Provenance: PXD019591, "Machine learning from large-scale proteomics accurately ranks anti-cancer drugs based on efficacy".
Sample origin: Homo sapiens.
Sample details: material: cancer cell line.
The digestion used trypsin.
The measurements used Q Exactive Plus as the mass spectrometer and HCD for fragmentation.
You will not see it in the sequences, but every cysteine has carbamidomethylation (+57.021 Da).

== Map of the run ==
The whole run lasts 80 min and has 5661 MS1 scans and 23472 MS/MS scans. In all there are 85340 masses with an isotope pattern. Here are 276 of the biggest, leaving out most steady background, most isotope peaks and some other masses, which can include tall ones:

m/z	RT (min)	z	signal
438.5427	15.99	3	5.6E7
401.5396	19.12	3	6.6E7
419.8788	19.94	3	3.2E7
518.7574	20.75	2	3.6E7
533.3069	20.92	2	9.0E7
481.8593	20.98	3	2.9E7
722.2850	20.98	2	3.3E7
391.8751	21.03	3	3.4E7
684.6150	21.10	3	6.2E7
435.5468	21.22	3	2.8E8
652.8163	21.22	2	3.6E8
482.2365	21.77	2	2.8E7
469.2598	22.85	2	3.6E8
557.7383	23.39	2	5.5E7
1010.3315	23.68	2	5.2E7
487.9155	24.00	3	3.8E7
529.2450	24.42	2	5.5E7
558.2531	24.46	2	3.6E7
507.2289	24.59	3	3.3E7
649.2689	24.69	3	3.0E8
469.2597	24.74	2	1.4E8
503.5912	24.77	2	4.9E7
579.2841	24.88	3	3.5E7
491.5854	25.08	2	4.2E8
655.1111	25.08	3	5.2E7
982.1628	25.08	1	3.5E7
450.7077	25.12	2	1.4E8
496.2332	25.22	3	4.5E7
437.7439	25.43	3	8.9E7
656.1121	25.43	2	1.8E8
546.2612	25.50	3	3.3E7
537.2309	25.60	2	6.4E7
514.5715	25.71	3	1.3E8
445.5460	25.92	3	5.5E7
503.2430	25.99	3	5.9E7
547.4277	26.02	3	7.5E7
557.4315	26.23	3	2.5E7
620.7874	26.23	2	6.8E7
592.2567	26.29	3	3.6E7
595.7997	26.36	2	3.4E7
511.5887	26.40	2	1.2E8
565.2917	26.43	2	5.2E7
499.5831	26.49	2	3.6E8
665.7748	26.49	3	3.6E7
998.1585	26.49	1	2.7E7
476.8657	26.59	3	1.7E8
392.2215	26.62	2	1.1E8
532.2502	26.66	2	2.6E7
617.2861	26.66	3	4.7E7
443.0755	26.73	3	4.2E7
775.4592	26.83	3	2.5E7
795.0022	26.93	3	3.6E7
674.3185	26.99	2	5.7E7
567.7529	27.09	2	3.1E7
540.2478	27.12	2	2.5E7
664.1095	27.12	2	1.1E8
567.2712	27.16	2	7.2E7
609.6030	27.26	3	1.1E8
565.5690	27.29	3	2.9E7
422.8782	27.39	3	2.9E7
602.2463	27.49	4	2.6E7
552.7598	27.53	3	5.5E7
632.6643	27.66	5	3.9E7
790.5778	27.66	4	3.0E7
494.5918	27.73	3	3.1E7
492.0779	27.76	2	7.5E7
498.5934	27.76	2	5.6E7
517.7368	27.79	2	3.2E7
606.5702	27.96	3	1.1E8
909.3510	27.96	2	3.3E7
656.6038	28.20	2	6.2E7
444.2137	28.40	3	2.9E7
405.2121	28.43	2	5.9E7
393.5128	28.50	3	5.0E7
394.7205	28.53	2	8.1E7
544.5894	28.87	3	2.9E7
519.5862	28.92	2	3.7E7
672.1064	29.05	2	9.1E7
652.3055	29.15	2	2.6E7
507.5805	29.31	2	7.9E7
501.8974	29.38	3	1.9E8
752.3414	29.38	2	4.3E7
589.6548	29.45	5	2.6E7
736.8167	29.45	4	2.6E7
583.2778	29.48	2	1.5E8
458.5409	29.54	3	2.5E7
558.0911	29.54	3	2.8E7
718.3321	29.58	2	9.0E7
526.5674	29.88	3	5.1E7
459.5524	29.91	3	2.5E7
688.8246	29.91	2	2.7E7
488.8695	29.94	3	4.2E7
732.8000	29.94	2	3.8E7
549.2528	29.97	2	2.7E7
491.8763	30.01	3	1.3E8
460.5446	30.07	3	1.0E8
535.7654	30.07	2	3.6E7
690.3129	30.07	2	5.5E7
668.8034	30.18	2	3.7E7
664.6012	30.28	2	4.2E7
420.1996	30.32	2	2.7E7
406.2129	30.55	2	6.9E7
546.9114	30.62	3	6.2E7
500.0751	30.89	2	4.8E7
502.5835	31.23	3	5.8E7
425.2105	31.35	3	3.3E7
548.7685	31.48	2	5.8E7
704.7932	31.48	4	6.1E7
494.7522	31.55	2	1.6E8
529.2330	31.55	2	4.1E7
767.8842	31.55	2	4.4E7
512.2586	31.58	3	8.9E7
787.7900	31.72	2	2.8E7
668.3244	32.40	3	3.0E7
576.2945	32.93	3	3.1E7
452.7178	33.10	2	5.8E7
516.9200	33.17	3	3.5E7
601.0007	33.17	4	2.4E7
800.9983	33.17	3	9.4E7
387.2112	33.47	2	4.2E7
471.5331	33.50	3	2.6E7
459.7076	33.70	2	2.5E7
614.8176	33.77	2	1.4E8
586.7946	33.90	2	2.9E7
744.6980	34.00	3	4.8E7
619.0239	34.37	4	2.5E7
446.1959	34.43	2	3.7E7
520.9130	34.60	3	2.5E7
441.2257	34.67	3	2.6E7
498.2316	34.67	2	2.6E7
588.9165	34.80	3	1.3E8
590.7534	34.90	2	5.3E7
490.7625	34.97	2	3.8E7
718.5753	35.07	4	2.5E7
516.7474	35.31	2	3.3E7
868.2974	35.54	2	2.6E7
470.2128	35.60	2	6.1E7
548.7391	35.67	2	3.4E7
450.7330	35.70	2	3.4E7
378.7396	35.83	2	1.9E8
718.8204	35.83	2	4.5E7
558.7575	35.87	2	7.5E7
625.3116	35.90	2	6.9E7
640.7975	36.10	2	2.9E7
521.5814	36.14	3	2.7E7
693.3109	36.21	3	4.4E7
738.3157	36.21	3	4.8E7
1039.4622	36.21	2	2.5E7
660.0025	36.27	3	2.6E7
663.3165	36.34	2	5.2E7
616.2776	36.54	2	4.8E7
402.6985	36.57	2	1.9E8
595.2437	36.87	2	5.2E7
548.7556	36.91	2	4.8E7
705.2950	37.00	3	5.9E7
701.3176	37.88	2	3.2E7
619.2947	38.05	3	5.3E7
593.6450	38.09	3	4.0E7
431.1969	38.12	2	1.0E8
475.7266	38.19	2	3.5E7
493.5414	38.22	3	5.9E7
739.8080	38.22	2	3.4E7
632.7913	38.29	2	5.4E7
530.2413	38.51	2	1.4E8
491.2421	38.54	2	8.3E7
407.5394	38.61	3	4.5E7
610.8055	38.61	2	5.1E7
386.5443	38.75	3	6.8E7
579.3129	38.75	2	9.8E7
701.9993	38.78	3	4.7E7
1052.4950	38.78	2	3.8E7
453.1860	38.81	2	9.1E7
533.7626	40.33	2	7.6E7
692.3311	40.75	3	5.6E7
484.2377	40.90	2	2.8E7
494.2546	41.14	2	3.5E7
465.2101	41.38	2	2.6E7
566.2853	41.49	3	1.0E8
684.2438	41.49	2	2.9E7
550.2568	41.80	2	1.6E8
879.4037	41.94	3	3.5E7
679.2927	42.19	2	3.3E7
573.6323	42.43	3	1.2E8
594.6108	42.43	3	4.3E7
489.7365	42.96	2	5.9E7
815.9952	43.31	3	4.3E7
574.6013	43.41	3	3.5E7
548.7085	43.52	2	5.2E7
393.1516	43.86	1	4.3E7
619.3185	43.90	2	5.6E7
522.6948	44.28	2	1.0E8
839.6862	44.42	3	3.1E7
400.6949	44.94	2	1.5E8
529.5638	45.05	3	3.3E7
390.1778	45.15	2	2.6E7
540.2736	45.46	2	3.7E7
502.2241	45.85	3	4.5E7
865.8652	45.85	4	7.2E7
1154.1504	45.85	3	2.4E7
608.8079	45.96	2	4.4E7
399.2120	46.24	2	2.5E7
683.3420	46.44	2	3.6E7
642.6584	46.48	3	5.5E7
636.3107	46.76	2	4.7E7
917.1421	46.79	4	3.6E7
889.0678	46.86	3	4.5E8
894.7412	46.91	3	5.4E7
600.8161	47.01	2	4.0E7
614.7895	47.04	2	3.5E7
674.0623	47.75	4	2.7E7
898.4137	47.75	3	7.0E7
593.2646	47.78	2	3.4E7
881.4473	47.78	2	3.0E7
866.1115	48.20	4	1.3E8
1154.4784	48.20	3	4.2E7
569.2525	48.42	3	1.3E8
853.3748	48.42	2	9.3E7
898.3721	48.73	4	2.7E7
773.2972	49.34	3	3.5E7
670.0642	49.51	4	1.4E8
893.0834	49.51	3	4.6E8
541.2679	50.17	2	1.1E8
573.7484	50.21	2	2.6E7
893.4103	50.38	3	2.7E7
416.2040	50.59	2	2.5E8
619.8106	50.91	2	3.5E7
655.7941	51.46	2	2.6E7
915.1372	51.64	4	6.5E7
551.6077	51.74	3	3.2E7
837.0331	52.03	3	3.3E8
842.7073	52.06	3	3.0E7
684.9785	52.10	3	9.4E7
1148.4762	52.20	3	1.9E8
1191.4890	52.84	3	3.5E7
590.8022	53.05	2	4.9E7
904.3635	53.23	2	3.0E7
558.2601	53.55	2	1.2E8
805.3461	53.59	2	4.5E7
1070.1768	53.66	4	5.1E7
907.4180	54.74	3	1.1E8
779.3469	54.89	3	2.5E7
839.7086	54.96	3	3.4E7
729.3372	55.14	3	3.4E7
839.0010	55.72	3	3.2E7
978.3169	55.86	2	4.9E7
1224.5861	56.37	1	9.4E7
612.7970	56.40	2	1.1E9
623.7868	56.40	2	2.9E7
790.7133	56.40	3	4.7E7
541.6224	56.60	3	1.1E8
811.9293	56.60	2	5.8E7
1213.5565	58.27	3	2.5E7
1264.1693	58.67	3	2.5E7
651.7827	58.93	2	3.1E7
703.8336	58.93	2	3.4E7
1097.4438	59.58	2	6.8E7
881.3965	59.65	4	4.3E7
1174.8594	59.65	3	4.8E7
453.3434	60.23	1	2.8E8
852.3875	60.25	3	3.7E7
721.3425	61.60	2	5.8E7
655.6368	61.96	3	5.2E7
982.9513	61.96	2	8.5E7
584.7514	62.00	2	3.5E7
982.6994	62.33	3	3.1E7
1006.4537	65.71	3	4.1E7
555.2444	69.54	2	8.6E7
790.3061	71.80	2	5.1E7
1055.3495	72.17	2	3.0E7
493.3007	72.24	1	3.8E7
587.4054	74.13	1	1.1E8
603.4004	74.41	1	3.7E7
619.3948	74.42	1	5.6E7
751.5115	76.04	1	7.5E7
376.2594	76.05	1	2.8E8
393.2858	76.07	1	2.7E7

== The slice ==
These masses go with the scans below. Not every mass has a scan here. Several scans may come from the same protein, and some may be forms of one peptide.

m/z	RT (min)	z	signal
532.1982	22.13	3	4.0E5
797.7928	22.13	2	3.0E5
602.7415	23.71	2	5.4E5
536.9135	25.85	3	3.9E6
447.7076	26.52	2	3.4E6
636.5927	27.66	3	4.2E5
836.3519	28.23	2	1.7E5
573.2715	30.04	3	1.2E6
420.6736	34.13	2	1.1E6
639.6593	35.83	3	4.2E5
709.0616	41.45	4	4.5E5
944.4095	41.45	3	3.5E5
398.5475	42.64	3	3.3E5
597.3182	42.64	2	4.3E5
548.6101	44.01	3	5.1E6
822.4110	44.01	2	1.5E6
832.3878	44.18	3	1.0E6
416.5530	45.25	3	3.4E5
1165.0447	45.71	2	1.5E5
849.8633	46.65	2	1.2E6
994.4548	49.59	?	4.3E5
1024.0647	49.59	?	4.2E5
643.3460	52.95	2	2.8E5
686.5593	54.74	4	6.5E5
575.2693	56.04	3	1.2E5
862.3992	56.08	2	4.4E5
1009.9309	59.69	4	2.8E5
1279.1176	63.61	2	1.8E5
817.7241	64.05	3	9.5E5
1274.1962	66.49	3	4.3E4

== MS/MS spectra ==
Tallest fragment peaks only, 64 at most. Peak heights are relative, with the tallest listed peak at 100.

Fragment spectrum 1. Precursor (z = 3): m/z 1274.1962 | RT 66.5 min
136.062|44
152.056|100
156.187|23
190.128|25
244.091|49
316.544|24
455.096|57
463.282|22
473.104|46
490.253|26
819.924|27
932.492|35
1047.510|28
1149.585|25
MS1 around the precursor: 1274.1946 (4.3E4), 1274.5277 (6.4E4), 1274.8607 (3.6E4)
Peak identities: y4 = 490.25, y8 = 932.49, y9 = 1047.51, b2 = 244.09
Interpretation: DQEDGALFGS(+79.97)DTEGDPEKAEDDEEIDLESIDIDK as its M+1 isotope, 40%; DQEDGALFGSDT(+79.97)EGDPEKAEDDEEIDLESIDIDK as its M+1 isotope, 20%
Too few site-determining ions to place the modification firmly.

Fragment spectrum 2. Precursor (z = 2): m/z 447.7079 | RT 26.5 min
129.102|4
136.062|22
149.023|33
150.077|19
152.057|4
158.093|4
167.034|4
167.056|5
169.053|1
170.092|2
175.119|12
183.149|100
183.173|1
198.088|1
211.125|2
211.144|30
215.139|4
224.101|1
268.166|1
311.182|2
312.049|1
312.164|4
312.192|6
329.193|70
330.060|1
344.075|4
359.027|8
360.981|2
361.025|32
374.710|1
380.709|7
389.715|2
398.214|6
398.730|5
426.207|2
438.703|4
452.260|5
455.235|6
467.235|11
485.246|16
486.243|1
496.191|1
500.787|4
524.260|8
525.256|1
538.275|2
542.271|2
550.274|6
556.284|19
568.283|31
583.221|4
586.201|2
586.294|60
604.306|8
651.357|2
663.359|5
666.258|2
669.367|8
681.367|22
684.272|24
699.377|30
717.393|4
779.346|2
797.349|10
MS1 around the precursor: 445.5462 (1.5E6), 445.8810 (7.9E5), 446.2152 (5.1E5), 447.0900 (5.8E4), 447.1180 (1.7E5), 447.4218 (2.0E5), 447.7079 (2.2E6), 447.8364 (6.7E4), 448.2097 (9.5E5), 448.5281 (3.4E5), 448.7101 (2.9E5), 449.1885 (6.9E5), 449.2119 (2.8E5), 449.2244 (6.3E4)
Peak identities: y1 = 175.12, y3 = 329.19, y4 = 496.19, y5 = 583.22, y6 = 684.27, y7 = 797.35, b2 = 211.14, b3 = 312.19, y1-NH3 = 158.09, y3-H2O = 311.18, y3-NH3 = 312.16, y4-H3PO4 = 398.21, y5-H3PO4 = 485.25, y6-H3PO4 = 586.29, y6-H2O = 666.26, y7-H3PO4 = 699.38, y7-H2O = 779.35, a2 = 183.15, precursor-H2O²⁺ = 438.70, int LT = 215.14
Interpretation: PLTSS(+79.97)PGR, 99%

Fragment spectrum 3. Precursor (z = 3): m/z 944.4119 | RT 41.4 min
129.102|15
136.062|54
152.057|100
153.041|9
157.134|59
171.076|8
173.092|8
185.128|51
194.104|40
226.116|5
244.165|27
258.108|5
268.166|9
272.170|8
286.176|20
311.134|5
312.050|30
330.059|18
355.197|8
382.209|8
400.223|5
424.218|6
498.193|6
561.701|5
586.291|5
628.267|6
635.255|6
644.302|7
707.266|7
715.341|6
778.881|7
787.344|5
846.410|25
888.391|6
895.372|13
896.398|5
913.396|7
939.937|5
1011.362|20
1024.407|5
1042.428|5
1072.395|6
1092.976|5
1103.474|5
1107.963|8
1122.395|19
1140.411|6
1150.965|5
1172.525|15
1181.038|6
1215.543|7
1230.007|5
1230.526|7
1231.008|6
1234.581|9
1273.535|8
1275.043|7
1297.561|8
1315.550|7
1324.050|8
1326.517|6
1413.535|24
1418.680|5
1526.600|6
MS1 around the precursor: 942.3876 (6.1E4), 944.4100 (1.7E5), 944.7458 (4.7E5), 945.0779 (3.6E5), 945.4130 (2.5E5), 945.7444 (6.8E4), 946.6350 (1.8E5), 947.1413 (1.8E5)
Peak identities: y2 = 244.17, y4 = 498.19, y5 = 635.26, y8 = 1011.36, y9 = 1140.41, y11 = 1326.52, y12 = 1413.54, y12²⁺ = 707.27, y13 = 1526.60, y20²⁺ = 1150.97, y22²⁺ = 1230.01, y23²⁺ = 1273.54, y24²⁺ = 1324.05, b2 = 185.13, b3 = 286.18, b14 = 1418.68, b17²⁺ = 846.41, y1-H2O = 129.10, y4-H3PO4 = 400.22, y8-H3PO4 = 913.40, y9-H3PO4 = 1042.43, y9-H2O = 1122.40, y9-H2O²⁺ = 561.70, y12-H3PO4 = 1315.55, y22-H3PO4²⁺ = 1181.04, y24-H3PO4²⁺ = 1275.04, b3-H2O = 268.17, b4-H2O = 355.20, b13-H2O²⁺ = 644.30, a2 = 157.13, int AT = 173.09
Interpretation: LATSSASSQSHTFISSVESECHSS(+79.97)PK, 65%; LATSSASSQSHTFISSVESECHS(+79.97)SPK, 25%
Too few site-determining ions to place the modification firmly.

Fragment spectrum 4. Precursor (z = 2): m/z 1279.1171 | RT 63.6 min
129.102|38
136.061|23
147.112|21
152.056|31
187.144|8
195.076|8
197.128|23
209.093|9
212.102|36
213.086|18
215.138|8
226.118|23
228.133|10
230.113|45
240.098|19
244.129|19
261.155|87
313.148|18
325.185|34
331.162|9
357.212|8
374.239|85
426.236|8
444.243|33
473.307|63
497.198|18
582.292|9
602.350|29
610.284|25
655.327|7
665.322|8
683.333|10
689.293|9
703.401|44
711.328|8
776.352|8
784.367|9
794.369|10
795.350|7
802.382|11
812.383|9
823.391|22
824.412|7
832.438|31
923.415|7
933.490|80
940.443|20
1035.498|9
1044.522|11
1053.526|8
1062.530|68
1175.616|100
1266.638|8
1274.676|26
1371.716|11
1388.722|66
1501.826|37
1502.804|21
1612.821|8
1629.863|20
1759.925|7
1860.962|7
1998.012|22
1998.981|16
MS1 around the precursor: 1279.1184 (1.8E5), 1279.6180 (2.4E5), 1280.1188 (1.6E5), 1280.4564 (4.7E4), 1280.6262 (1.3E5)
Peak identities: y1 = 147.11, y2 = 261.16, y3 = 374.24, y4 = 473.31, y5 = 602.35, y6 = 703.40, y7 = 832.44, y8 = 933.49, y9 = 1062.53, y10 = 1175.62, y11 = 1274.68, y12 = 1388.72, y14 = 1629.86, b2 = 215.14, b4 = 444.24, y1-H2O = 129.10, y2-NH3 = 244.13, y3-NH3 = 357.21, y9-H2O = 1044.52, b2-H2O = 197.13, b3-H2O = 325.19, b4-H2O = 426.24, a2 = 187.14, int TQ-H2O = 212.10, int LN = 228.13, int TQ = 230.11, int TQT-H2O = 313.15, int TQT = 331.16
Interpretation: LTQTSS(+79.97)TEQLNVLETETEVLNK, 50%; LTQTS(+79.97)STEQLNVLETETEVLNK, 35%; LTQTSST(+79.97)EQLNVLETETEVLNK, 10%
Too few site-determining ions to place the modification firmly.

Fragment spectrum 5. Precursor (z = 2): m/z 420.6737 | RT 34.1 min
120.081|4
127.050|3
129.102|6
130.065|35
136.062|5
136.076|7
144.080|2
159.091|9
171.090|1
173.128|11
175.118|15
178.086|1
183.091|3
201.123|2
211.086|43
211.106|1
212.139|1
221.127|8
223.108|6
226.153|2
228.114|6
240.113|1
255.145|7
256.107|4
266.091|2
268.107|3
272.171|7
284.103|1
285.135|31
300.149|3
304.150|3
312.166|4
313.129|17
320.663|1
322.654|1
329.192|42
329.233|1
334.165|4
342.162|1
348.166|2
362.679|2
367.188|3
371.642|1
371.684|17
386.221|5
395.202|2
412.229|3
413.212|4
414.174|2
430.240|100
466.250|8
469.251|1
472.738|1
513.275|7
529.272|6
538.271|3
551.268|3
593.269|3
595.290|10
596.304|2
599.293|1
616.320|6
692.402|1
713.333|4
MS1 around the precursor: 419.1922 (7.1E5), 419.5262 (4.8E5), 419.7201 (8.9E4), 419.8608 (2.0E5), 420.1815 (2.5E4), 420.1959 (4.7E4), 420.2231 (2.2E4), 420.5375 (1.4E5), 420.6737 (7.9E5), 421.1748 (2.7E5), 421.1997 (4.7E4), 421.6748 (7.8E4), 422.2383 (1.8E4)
Peak identities: y1 = 175.12, y2 = 272.17, y3 = 329.19, y4 = 430.24, y5 = 616.32, y2-NH3 = 255.15, y3-NH3 = 312.17, y4-H2O = 412.23, y4-NH3 = 413.21, y5-NH3 = 599.29, y5-NH3²⁺ = 300.15, b2-H3PO4 = 127.05, b3-H3PO4 = 313.13, b4-H3PO4 = 414.17, precursor-H3PO4²⁺ = 371.68, imm(W) = 159.09
Interpretation: GS(+79.97)WTGPR, 99%

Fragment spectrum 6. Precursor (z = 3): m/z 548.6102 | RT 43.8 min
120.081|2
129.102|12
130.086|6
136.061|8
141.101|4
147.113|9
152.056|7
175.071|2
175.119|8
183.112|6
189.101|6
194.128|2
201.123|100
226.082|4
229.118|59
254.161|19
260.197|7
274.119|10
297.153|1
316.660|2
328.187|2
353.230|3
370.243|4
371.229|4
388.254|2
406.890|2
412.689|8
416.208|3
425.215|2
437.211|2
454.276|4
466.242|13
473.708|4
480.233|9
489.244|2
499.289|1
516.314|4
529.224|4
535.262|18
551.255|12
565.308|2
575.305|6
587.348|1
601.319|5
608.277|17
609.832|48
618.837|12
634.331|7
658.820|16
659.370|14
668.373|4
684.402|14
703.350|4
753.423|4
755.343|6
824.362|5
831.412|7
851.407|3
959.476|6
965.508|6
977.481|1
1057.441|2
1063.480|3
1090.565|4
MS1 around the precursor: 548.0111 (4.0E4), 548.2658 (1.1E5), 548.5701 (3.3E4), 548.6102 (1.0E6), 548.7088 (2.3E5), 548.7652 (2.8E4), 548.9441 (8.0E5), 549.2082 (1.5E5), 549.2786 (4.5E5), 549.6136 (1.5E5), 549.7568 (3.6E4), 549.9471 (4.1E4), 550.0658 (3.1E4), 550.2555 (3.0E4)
Peak identities: y1 = 147.11, y2 = 260.20, y3 = 388.25, y4 = 516.31, y5 = 587.35, y6 = 684.40, y7 = 851.41, y9 = 1063.48, y11²⁺ = 658.82, b2 = 229.12, b3 = 328.19, y1-H2O = 129.10, y1-NH3 = 130.09, y3-H2O = 370.24, y3-NH3 = 371.23, y4-NH3 = 499.29, y7-H3PO4 = 753.42, y9-H3PO4 = 965.51, y11-H3PO4²⁺ = 609.83, y12-H3PO4²⁺ = 659.37, a2 = 201.12, int PR = 254.16, int PAQ = 297.15, int VPR = 353.23, int PAQQ = 425.22, int PRPD = 466.24
Interpretation: DLVPRPDS(+79.97)PAQQLK, 99%

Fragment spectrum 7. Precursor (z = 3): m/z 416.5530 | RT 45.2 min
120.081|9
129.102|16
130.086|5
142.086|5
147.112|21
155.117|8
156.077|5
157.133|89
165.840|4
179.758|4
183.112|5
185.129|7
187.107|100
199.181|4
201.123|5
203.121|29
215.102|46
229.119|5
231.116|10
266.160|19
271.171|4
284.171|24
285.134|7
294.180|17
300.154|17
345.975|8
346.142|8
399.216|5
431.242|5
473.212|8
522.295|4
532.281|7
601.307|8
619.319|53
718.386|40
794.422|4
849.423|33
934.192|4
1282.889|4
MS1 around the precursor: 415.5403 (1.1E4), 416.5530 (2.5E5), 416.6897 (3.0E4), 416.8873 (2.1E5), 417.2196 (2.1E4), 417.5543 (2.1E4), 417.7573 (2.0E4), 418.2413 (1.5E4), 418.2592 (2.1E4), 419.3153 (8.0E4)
Peak identities: y1 = 147.11, y2 = 284.17, y3 = 431.24, y4 = 532.28, y5 = 619.32, y6 = 718.39, y7 = 849.42, b2 = 185.13, b3 = 300.15, y1-H2O = 129.10, y1-NH3 = 130.09, y2-H2O = 266.16, y5-H2O = 601.31, a2 = 157.13, int VS = 187.11, int LD-CO = 201.12, int VM-CO = 203.12, int DV = 215.10, int LD = 229.12, int VM = 231.12, int FH = 285.13, int DVM = 346.14, int STFH = 473.21, imm(F) = 120.08
Interpretation: ALDVMVSTFHK, 99%

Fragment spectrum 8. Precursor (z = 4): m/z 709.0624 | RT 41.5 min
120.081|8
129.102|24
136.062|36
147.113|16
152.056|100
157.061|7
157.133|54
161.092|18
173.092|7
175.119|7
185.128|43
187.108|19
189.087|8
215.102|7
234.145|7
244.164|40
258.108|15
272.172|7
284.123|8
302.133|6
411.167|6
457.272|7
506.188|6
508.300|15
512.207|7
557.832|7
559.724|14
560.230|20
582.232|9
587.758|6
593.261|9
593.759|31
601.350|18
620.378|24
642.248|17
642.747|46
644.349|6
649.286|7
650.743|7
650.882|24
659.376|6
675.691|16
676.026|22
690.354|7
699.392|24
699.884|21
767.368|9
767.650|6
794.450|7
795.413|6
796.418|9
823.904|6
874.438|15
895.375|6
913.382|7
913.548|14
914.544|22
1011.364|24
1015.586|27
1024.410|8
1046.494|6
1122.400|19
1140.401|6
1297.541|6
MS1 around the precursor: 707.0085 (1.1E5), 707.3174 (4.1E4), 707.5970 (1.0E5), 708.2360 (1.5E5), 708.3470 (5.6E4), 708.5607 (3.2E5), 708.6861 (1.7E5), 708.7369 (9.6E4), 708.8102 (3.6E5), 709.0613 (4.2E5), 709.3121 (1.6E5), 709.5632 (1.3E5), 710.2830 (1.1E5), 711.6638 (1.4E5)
Peak identities: y1 = 147.11, y2 = 244.16, y3 = 411.17, y8 = 1011.36, y8²⁺ = 506.19, y9 = 1140.40, y20³⁺ = 767.65, b2 = 185.13, y1-H2O = 129.10, y8-H3PO4 = 913.38, y9-H2O = 1122.40, a2 = 157.13, imm(F) = 120.08
Interpretation: LATSSASSQSHTFISSVESECHSS(+79.97)PK as its M+2 isotope, 80%; LATSSASSQSHTFISSVESECHS(+79.97)SPK as its M+2 isotope, 5%
Too few site-determining ions to place the modification firmly.

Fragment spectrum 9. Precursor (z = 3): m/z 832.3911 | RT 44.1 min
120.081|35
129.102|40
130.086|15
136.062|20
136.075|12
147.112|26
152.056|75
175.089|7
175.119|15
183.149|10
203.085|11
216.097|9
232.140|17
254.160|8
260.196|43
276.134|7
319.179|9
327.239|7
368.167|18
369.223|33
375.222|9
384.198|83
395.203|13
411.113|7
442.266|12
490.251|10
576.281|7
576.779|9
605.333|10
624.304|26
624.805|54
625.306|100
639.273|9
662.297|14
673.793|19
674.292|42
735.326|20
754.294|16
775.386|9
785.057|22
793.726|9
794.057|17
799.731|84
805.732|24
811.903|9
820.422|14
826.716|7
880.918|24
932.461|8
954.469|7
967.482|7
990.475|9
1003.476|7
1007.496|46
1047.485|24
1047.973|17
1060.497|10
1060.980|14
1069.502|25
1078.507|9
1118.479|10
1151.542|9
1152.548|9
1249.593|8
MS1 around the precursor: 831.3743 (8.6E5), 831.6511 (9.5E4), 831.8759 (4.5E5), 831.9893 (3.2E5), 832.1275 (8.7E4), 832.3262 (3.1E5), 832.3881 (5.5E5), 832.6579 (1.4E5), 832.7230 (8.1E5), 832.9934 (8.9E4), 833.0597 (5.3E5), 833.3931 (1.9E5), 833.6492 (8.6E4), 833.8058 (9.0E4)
Peak identities: y1 = 147.11, y2 = 260.20, y3 = 375.22, y4 = 490.25, y6 = 662.30, y7 = 775.39, y9 = 990.48, y17²⁺ = 880.92, y19²⁺ = 1007.50, b6 = 735.33, b6²⁺ = 368.17, b19²⁺ = 1003.48, b20²⁺ = 1060.98, b21²⁺ = 1118.48, y1-H2O = 129.10, y1-NH3 = 130.09, b4-H3PO4 = 384.20, b6-H3PO4²⁺ = 319.18, b16-H3PO4²⁺ = 811.90, b19-H3PO4²⁺ = 954.47, b21-H3PO4²⁺ = 1069.50, precursor-H3PO4³⁺ = 799.73, precursor-NH3³⁺ = 826.72, imm(Y) = 136.08
Interpretation: RGTS(+79.97)PRPPEGGLGYSQLGDDDLK, 90%

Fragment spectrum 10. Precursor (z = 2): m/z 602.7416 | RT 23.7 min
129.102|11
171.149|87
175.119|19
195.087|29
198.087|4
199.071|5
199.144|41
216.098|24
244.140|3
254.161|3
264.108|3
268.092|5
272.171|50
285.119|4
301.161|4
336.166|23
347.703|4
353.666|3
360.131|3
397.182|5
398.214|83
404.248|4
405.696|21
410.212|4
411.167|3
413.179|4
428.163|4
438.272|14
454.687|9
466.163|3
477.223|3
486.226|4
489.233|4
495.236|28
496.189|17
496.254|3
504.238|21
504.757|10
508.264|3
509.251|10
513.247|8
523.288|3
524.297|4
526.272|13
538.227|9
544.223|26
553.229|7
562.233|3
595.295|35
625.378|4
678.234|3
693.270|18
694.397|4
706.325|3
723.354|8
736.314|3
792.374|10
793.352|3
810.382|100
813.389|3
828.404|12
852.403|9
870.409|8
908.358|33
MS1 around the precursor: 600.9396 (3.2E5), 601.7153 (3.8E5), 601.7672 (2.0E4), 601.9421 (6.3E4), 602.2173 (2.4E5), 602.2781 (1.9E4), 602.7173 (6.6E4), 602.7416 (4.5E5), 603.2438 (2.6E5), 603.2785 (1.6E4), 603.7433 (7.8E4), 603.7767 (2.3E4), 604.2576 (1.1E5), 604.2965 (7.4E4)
Peak identities: y1 = 175.12, y4 = 496.19, b2 = 199.14, y2-H3PO4 = 244.14, y3-H3PO4 = 301.16, y4-H3PO4 = 398.21, y5-H3PO4 = 526.27, y6-H3PO4 = 693.27, y7-H3PO4²⁺ = 411.17, y8-H3PO4 = 908.36, y8-H3PO4²⁺ = 454.69, a2 = 171.15
Interpretation: VVSQS(+79.97)QPGS(+79.97)R, 90%; VVS(+79.97)QSQPGS(+79.97)R, 5%
Too few site-determining ions to place the modification firmly.

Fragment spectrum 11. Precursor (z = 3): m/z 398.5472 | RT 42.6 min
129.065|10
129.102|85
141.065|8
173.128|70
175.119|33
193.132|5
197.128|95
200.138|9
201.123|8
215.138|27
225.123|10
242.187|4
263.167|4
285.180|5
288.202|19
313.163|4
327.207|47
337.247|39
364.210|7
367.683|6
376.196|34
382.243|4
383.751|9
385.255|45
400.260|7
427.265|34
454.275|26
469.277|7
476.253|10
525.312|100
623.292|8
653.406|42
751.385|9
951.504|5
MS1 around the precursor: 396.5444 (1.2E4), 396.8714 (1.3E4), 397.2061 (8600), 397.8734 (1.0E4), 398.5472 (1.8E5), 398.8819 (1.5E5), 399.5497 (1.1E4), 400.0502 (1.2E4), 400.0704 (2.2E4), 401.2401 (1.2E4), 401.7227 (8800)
Peak identities: y1 = 175.12, y2 = 288.20, y3 = 385.26, y3²⁺ = 193.13, y5 = 623.29, y6 = 751.39, y6²⁺ = 376.20, y8 = 951.50, y8²⁺ = 476.25, y4-H3PO4 = 454.28, y5-H3PO4 = 525.31, y6-H3PO4 = 653.41, y6-H3PO4²⁺ = 327.21, y6-NH3²⁺ = 367.68, y7-H3PO4²⁺ = 383.75, y8-H3PO4²⁺ = 427.27, b2-H2O = 225.12, a2 = 215.14, int LS-CO = 173.13, int KA = 200.14, int LS = 201.12, int LK = 242.19
Interpretation: ELSLKAS(+79.97)PLR, 99%

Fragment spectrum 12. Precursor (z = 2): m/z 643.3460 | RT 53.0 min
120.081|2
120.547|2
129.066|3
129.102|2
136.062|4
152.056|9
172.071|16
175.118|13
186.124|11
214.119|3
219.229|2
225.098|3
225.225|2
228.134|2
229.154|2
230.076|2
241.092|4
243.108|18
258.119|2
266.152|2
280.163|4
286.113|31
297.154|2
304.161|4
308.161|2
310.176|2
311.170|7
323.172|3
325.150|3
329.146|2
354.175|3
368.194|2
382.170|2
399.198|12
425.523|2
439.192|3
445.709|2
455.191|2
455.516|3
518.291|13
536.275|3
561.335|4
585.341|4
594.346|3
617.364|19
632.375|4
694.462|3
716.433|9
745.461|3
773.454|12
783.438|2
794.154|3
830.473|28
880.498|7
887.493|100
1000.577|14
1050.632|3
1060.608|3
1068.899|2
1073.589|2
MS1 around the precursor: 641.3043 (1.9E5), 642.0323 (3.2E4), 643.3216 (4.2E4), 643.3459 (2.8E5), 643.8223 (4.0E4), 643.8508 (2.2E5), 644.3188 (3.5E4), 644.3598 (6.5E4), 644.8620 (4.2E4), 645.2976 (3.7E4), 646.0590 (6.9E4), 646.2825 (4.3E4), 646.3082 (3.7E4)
Peak identities: y1 = 175.12, y2 = 304.16, y4 = 518.29, y5 = 617.36, y6 = 716.43, y7 = 773.45, y8 = 830.47, y9 = 887.49, y10 = 1000.58, b2 = 172.07, b3 = 286.11, b4 = 399.20, b4-NH3 = 382.17, b5-NH3 = 439.19, a3 = 258.12, int GGV = 214.12, int NL = 228.13
Interpretation: (+43.01)-AGNLGGGVVTIER, 75%

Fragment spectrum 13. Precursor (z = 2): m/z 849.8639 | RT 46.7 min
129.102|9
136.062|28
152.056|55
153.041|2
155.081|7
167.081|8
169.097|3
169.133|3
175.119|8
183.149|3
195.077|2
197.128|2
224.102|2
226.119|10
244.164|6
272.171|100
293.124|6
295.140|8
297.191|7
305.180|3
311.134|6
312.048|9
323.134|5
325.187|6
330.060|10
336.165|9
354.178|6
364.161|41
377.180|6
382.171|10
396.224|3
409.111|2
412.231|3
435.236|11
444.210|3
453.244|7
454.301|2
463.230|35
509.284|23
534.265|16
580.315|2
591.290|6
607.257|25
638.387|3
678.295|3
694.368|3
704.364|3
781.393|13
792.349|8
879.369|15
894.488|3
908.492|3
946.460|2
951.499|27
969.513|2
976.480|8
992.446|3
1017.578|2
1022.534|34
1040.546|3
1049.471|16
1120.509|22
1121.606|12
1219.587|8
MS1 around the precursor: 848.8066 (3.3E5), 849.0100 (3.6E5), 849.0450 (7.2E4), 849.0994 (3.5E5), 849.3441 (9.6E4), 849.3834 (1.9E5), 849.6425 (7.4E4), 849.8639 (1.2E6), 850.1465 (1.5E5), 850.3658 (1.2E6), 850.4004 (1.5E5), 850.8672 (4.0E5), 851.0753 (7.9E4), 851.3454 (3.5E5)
Peak identities: y1 = 175.12, y2 = 272.17, y5 = 607.26, y6 = 678.30, y8 = 879.37, y9 = 992.45, y10 = 1049.47, y11 = 1120.51, y12 = 1219.59, b4 = 409.11, y4-H3PO4 = 412.23, y5-H3PO4 = 509.28, y6-H3PO4 = 580.32, y7-H3PO4 = 694.37, y8-H3PO4 = 781.39, y10-H3PO4 = 951.50, y11-H3PO4 = 1022.53, y12-H3PO4 = 1121.61, b4-H3PO4 = 311.13, b5-H3PO4 = 382.17, int PG = 155.08, int AP = 169.10, int PGA = 226.12, int PGAV = 325.19, int PGAVA = 396.22, int PGAVAG = 453.24
Interpretation: SS(+79.97)PGAVAGLSNAPGT(+79.97)PR, 75%; S(+79.97)SPGAVAGLSNAPGT(+79.97)PR, 20%
Too few site-determining ions to place the modification firmly.

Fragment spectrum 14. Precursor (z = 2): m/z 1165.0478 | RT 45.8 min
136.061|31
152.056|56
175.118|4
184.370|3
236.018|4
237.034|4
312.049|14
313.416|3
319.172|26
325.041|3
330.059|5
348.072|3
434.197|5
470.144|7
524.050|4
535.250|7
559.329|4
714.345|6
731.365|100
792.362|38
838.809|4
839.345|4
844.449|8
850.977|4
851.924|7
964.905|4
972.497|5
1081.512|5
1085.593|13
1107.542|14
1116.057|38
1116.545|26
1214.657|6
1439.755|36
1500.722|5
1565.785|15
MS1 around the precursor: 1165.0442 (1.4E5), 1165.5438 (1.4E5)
Peak identities: y1 = 175.12, y3 = 319.17, y4 = 434.20, y5 = 535.25, y7 = 731.37, y8 = 844.45, y9 = 972.50, y10 = 1085.59, y13 = 1439.76, y7-NH3 = 714.35, y15-H3PO4 = 1565.79, y16-H3PO4²⁺ = 851.92, b8-H3PO4 = 792.36, b14-H3PO4 = 1500.72, precursor-H3PO4²⁺ = 1116.06
Interpretation: VVNTDHGS(+79.97)PEQLQIPVTDSGR, 99%

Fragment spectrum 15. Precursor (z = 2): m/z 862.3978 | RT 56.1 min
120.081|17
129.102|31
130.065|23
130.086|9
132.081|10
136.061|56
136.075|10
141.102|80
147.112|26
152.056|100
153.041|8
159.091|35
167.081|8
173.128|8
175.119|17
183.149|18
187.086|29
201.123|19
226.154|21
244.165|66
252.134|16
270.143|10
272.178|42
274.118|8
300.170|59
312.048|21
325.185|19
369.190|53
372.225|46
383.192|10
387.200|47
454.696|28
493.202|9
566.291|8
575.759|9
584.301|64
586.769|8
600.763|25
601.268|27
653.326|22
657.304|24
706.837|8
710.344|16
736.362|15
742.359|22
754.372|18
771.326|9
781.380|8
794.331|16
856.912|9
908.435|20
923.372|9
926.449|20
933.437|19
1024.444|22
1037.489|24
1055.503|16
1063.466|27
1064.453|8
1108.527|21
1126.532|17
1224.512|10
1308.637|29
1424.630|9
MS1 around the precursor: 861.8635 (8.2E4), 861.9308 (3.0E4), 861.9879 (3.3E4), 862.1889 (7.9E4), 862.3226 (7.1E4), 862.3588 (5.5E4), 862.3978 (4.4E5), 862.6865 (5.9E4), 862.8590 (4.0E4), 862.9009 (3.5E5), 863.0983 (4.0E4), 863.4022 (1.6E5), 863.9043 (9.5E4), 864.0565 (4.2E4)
Peak identities: y1 = 147.11, y2 = 244.17, y4 = 372.23, y6 = 584.30, y9 = 923.37, y10 = 1024.44, y12 = 1224.51, y14 = 1424.63, b2 = 300.17, b3 = 387.20, y1-H2O = 129.10, y1-NH3 = 130.09, y2-H2O = 226.15, y6-H2O = 566.29, y7-H3PO4 = 653.33, y8-H3PO4 = 754.37, y10-H3PO4 = 926.45, y11-H3PO4 = 1055.50, y12-H3PO4 = 1126.53, b3-H2O = 369.19, a2 = 272.18, imm(W) = 159.09
Interpretation: IWSLAETATS(+79.97)PDGAPK, 95%

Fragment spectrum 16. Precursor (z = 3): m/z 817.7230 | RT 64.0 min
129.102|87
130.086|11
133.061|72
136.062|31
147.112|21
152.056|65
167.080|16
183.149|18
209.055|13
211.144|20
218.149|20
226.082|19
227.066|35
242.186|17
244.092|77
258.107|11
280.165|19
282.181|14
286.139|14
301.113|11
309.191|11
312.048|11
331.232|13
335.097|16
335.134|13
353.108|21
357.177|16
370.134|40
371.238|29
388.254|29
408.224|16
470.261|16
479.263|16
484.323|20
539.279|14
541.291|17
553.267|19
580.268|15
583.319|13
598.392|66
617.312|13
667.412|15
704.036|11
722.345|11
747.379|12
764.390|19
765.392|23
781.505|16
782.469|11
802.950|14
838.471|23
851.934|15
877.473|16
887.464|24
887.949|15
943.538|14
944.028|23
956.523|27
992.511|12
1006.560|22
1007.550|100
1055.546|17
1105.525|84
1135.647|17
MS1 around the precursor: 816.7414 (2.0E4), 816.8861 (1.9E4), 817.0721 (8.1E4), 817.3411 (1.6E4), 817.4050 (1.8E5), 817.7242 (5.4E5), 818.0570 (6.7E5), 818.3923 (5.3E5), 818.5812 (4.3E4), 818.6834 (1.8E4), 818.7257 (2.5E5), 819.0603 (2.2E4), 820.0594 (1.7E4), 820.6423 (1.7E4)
Peak identities: y1 = 147.11, y2 = 218.15, y3 = 331.23, y4 = 388.25, y6 = 598.39, y7 = 765.39, y10 = 1105.53, y10²⁺ = 553.27, y11²⁺ = 617.31, y16²⁺ = 851.93, y17²⁺ = 887.46, b2 = 244.09, b3 = 301.11, b14²⁺ = 722.35, y1-H2O = 129.10, y1-NH3 = 130.09, y7-H3PO4 = 667.41, y7-H2O = 747.38, y10-H3PO4 = 1007.55, y11-H3PO4 = 1135.65, y16-H3PO4²⁺ = 802.95, y17-H3PO4²⁺ = 838.47, y19-H3PO4²⁺ = 943.54, y21-H3PO4²⁺ = 1055.55, b2-H2O = 226.08, b2-NH3 = 227.07, b4-H3PO4 = 370.13, b6-H3PO4 = 580.27, int PL-CO = 183.15, int PL = 211.14, int LK = 242.19, int AAD = 258.11, int PLA = 282.18, int ADV = 286.14, int AADV = 357.18, int PLAAAD = 539.28
Interpretation: DQGS(+79.97)PLAAADVLKPQDS(+79.97)PLGLAK, 99%

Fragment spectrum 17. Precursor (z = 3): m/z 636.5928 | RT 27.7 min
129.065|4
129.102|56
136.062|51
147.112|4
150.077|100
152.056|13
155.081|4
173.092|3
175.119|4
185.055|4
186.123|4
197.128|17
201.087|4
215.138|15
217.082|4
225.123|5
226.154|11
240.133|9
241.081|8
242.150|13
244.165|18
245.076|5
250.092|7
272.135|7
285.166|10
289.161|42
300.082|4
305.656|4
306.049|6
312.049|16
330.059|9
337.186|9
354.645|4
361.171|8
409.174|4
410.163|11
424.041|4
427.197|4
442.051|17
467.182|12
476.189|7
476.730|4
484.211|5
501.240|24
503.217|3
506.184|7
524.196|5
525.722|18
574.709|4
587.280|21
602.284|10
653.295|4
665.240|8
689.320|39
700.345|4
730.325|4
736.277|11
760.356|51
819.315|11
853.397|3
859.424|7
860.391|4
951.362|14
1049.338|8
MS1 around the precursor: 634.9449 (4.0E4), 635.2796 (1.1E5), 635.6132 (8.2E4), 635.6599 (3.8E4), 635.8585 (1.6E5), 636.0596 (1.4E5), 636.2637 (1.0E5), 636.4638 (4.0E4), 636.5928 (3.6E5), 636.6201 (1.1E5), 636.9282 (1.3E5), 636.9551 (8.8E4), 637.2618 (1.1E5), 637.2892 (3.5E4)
Peak identities: y1 = 175.12, y2 = 289.16, y4 = 501.24, y5 = 602.28, y6 = 689.32, y7 = 760.36, y8 = 859.42, b2 = 285.17, b9 = 1049.34, b10²⁺ = 574.71, y2-NH3 = 272.14, y4-NH3 = 484.21, b6-H3PO4 = 665.24, b7-H3PO4 = 736.28, b9-H3PO4 = 951.36, b9-H3PO4²⁺ = 476.19, b10-H3PO4²⁺ = 525.72
Interpretation: RQS(+79.97)SGS(+79.97)ATNVASTPDNR, 35%; RQSS(+79.97)GS(+79.97)ATNVASTPDNR, 35%; RQS(+79.97)S(+79.97)GSATNVASTPDNR, 20%
Too few site-determining ions to place the modification firmly.

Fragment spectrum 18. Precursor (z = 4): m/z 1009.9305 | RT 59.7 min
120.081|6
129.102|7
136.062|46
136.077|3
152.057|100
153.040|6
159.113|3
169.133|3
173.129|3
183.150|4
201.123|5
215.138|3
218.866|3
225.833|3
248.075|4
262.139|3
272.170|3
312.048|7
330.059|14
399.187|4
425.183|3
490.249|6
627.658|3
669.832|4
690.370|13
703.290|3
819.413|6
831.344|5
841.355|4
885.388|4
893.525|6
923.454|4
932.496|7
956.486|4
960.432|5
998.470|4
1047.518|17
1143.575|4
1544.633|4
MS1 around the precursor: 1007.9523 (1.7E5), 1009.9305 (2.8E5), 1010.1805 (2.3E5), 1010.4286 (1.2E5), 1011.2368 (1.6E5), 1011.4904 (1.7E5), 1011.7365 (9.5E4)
Peak identities: y2 = 262.14, y4 = 490.25, y6 = 690.37, y7 = 819.41, y8 = 932.50, y9 = 1047.52, b6 = 703.29, b8 = 831.34, y1-H2O = 129.10, y10-NH3 = 1143.58, imm(F) = 120.08
Interpretation: SKDQEDGALFGS(+79.97)DTEGDPEKAEDDEEIDLESIDIDK as its M+2 isotope, 40%; SKDQEDGALFGSDT(+79.97)EGDPEKAEDDEEIDLESIDIDK as its M+2 isotope, 20%
Too few site-determining ions to place the modification firmly.

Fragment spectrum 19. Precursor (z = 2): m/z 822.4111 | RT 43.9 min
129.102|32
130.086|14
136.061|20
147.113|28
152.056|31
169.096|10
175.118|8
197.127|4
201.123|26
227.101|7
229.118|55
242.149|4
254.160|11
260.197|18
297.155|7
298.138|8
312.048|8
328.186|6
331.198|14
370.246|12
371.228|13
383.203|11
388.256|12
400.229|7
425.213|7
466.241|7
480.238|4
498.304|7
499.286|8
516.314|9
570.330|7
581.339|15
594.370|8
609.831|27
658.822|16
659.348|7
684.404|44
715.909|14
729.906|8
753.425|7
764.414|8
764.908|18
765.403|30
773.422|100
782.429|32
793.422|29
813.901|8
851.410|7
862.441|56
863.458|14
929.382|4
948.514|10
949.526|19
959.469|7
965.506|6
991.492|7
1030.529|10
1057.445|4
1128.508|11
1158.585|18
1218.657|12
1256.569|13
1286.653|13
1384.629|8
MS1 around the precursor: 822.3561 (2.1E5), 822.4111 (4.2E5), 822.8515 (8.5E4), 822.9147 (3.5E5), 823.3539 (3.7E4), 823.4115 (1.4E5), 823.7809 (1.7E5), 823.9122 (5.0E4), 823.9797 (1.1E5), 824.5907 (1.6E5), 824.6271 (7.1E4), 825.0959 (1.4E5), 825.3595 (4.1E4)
The same neutral mass as scan 6, at another charge and at about the same time. Recurring here: that scan's b3, y1, y2, y3, y4, y6, y7 and y11²⁺.
Peak identities: y1 = 147.11, y2 = 260.20, y3 = 388.26, y4 = 516.31, y6 = 684.40, y7 = 851.41, y11²⁺ = 658.82, b2 = 229.12, b3 = 328.19, b5 = 581.34, b7 = 793.42, b10 = 1128.51, b11 = 1256.57, b12 = 1384.63, y1-H2O = 129.10, y1-NH3 = 130.09, y3-H2O = 370.25, y3-NH3 = 371.23, y4-H2O = 498.30, y4-NH3 = 499.29, y5-NH3 = 570.33, y7-H3PO4 = 753.43, y9-H3PO4 = 965.51, y11-H3PO4 = 1218.66, y11-H3PO4²⁺ = 609.83, y13-H3PO4²⁺ = 715.91, b8-H3PO4 = 862.44, b10-H3PO4 = 1030.53, b11-H3PO4 = 1158.59, b12-H3PO4 = 1286.65, a2 = 201.12, precursor-H3PO4²⁺ = 773.42, precursor-NH3²⁺ = 813.90, int PA = 169.10, int VP = 197.13, int QL = 242.15, int PR = 254.16, int PAQ = 297.16, int PAQQ = 425.21, int PRPD = 466.24
Interpretation: DLVPRPDS(+79.97)PAQQLK, 99%

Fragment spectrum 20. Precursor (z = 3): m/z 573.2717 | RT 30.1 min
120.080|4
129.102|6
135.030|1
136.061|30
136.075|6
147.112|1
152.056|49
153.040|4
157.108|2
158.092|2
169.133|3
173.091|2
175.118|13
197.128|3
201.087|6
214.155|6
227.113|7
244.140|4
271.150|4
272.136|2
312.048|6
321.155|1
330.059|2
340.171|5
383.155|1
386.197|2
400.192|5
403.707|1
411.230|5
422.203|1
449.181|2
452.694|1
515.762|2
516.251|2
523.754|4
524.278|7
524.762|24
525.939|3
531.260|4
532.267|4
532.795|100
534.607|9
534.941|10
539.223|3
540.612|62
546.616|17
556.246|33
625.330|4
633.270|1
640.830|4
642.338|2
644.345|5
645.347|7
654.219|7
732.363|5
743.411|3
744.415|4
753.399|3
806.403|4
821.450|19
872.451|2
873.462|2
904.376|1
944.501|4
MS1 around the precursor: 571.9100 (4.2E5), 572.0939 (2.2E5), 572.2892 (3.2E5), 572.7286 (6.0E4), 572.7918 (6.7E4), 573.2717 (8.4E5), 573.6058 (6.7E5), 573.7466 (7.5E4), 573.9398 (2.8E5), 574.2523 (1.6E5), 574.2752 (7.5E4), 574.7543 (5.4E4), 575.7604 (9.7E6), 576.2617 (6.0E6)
Peak identities: y1 = 175.12, y5 = 625.33, y7 = 821.45, y7²⁺ = 411.23, y9²⁺ = 532.80, y11²⁺ = 640.83, b2 = 271.15, b5 = 654.22, b7²⁺ = 449.18, y1-H2O = 157.11, y1-NH3 = 158.09, y2-NH3 = 321.16, y3-NH3 = 422.20, y9-NH3²⁺ = 524.28, y13-H3PO4²⁺ = 732.36, b3-H3PO4 = 340.17, b5-H3PO4 = 556.25, b7-H3PO4²⁺ = 400.19, precursor-H3PO4³⁺ = 540.61, int PV-CO = 169.13, int PV = 197.13, int SR = 244.14, imm(Y) = 136.08
Interpretation: RNS(+79.97)TDSRPVSVTYR, 98%
Probable co-eluting peptide: EAAEVLQNNR (2+), giving b2 = 201.09, y4 = 531.26, y5 = 644.35, y6 = 743.41, y7 = 872.45

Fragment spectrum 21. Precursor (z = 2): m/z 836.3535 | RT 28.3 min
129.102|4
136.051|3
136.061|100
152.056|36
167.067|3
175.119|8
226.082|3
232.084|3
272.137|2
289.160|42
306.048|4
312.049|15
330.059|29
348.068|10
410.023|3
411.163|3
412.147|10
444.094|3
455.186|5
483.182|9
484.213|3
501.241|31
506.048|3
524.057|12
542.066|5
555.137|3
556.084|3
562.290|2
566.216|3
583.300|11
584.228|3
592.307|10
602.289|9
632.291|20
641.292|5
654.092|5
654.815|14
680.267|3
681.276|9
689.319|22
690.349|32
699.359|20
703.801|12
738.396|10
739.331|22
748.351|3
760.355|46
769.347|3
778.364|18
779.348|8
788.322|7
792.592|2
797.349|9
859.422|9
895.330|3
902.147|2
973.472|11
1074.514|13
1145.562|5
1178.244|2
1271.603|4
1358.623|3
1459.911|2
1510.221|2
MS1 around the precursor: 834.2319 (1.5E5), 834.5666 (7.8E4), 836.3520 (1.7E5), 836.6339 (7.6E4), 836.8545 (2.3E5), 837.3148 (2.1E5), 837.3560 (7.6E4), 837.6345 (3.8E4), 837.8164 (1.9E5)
Peak identities: y1 = 175.12, y2 = 289.16, y4 = 501.24, y5 = 602.29, y6 = 689.32, y7 = 760.36, y8 = 859.42, y9 = 973.47, y10 = 1074.51, y11 = 1145.56, y2-NH3 = 272.14, y4-NH3 = 484.21, y13-H3PO4 = 1271.60, y14-H3PO4 = 1358.62
Interpretation: QSSGS(+79.97)ATNVASTPDNR, 75%; QSS(+79.97)GSATNVASTPDNR, 15%; QS(+79.97)SGSATNVASTPDNR, 5%
Too few site-determining ions to place the modification firmly.

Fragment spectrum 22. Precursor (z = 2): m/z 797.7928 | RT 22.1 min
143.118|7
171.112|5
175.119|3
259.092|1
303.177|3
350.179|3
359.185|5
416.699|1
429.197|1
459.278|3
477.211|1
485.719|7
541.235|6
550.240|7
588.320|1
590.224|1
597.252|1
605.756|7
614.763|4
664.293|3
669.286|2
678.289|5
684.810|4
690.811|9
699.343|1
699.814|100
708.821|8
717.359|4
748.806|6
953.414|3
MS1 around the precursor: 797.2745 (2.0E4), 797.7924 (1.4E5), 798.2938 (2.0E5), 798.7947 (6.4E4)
Peak identities: y1 = 175.12, y2 = 303.18, y3 = 459.28, y4 = 588.32, y5 = 717.36, y6²⁺ = 416.70, b2 = 171.11, b4 = 429.20, a2 = 143.12, precursor-H3PO4²⁺ = 748.81
Interpretation: AVEES(+79.97)S(+79.97)DEERQR, 99%

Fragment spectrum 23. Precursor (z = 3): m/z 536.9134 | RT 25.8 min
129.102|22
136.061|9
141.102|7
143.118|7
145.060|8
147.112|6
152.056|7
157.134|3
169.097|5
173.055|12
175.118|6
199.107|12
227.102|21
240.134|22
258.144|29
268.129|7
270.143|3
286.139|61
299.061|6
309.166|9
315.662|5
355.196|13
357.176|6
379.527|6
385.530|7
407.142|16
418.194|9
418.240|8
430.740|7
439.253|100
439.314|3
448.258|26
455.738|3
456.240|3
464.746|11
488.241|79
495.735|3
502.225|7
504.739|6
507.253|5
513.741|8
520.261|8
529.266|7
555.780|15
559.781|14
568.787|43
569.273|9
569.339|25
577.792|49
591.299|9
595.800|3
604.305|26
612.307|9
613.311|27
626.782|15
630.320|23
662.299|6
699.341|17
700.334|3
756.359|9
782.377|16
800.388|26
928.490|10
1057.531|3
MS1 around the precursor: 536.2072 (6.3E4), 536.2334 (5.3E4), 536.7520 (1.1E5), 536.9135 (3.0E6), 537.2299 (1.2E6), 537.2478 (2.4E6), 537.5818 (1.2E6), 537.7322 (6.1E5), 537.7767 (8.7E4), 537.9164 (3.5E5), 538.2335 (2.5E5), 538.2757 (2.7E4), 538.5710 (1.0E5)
Peak identities: y1 = 147.11, y3 = 418.24, y5 = 630.32, y5²⁺ = 315.66, y10²⁺ = 626.78, y11²⁺ = 662.30, b2 = 173.06, b3 = 286.14, b4 = 357.18, y1-H2O = 129.10, y5-H2O = 612.31, y6-H3PO4 = 699.34, y7-H3PO4 = 800.39, y8-H3PO4 = 928.49, y8-H3PO4²⁺ = 464.75, y9-H3PO4 = 1057.53, y9-H3PO4²⁺ = 529.27, y10-H3PO4²⁺ = 577.79, y11-H3PO4²⁺ = 613.31, b3-H2O = 268.13, a2 = 145.06, a3 = 258.14, int PEK = 355.20
Interpretation: DGLAPEKTS(+79.97)PDRDK, 95%

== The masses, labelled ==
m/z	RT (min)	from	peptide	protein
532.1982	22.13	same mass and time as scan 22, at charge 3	AVEES(+79.97)S(+79.97)DEERQR	HIRIP3
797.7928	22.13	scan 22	AVEES(+79.97)S(+79.97)DEERQR	HIRIP3
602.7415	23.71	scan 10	VVSQS(+79.97)QPGS(+79.97)R (site uncertain)	a variant or close relative of CLASP1
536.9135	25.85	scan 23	DGLAPEKTS(+79.97)PDRDK	RSRC2
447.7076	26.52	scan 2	PLTSS(+79.97)PGR	MCM2
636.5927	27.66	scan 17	RQS(+79.97)SGS(+79.97)ATNVASTPDNR (site uncertain)	CLASP1
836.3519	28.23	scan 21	QSSGS(+79.97)ATNVASTPDNR (site uncertain)	CLASP1
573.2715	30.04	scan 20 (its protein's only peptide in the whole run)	RNS(+79.97)TDSRPVSVTYR	WDR20 (rests on one peptide)
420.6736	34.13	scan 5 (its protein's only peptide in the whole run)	GS(+79.97)WTGPR	IGLL1 (rests on one peptide)
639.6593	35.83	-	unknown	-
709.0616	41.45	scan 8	LATSSASSQSHTFISSVESECHSS(+79.97)PK as its M+2 isotope (site uncertain)	MASTL
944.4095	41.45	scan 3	LATSSASSQSHTFISSVESECHSS(+79.97)PK (site uncertain)	MASTL
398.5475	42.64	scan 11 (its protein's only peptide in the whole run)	ELSLKAS(+79.97)PLR	METTL16 (rests on one peptide)
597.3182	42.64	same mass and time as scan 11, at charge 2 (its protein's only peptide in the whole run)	ELSLKAS(+79.97)PLR	METTL16 (rests on one peptide)
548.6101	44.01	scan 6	DLVPRPDS(+79.97)PAQQLK	IRX1
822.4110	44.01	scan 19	DLVPRPDS(+79.97)PAQQLK	IRX1
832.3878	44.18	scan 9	RGTS(+79.97)PRPPEGGLGYSQLGDDDLK	CDK11A (or a close relative)
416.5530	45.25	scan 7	ALDVMVSTFHK	S100A4
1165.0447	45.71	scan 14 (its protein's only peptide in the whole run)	VVNTDHGS(+79.97)PEQLQIPVTDSGR	SDE2 (rests on one peptide)
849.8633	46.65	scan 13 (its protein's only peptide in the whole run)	SS(+79.97)PGAVAGLSNAPGT(+79.97)PR (site uncertain)	SSBP4 (rests on one peptide)
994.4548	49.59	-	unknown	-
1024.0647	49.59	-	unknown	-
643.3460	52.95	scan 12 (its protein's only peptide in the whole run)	(+43.01)-AGNLGGGVVTIER (uncertain)	RPL22, if the peptide is right (rests on one peptide)
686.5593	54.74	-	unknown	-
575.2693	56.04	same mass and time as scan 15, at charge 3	IWSLAETATS(+79.97)PDGAPK	IRX1
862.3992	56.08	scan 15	IWSLAETATS(+79.97)PDGAPK	IRX1
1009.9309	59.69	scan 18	SKDQEDGALFGS(+79.97)DTEGDPEKAEDDEEIDLESIDIDK as its M+2 isotope (only a guess)	IRX1, if the peptide is right
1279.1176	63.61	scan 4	LTQTSS(+79.97)TEQLNVLETETEVLNK (site uncertain)	WDR44
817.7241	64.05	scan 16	DQGS(+79.97)PLAAADVLKPQDS(+79.97)PLGLAK	IRX1
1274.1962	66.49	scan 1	DQEDGALFGS(+79.97)DTEGDPEKAEDDEEIDLESIDIDK as its M+1 isotope (only a guess)	IRX1, if the peptide is right

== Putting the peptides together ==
- Scans 6, 15, 16 and 19: 3 peptides of Iroquois-class homeodomain protein IRX-1 (IRX1, P78414). These scans cover residues 264-286, 316-331 and 440-453 of its 480 residues. Scans 1 and 18 may belong here too.
- Scans 10, 17 and 21: 3 peptides of CLIP-associating protein 1 (CLASP1, Q7Z460) or of its close relatives.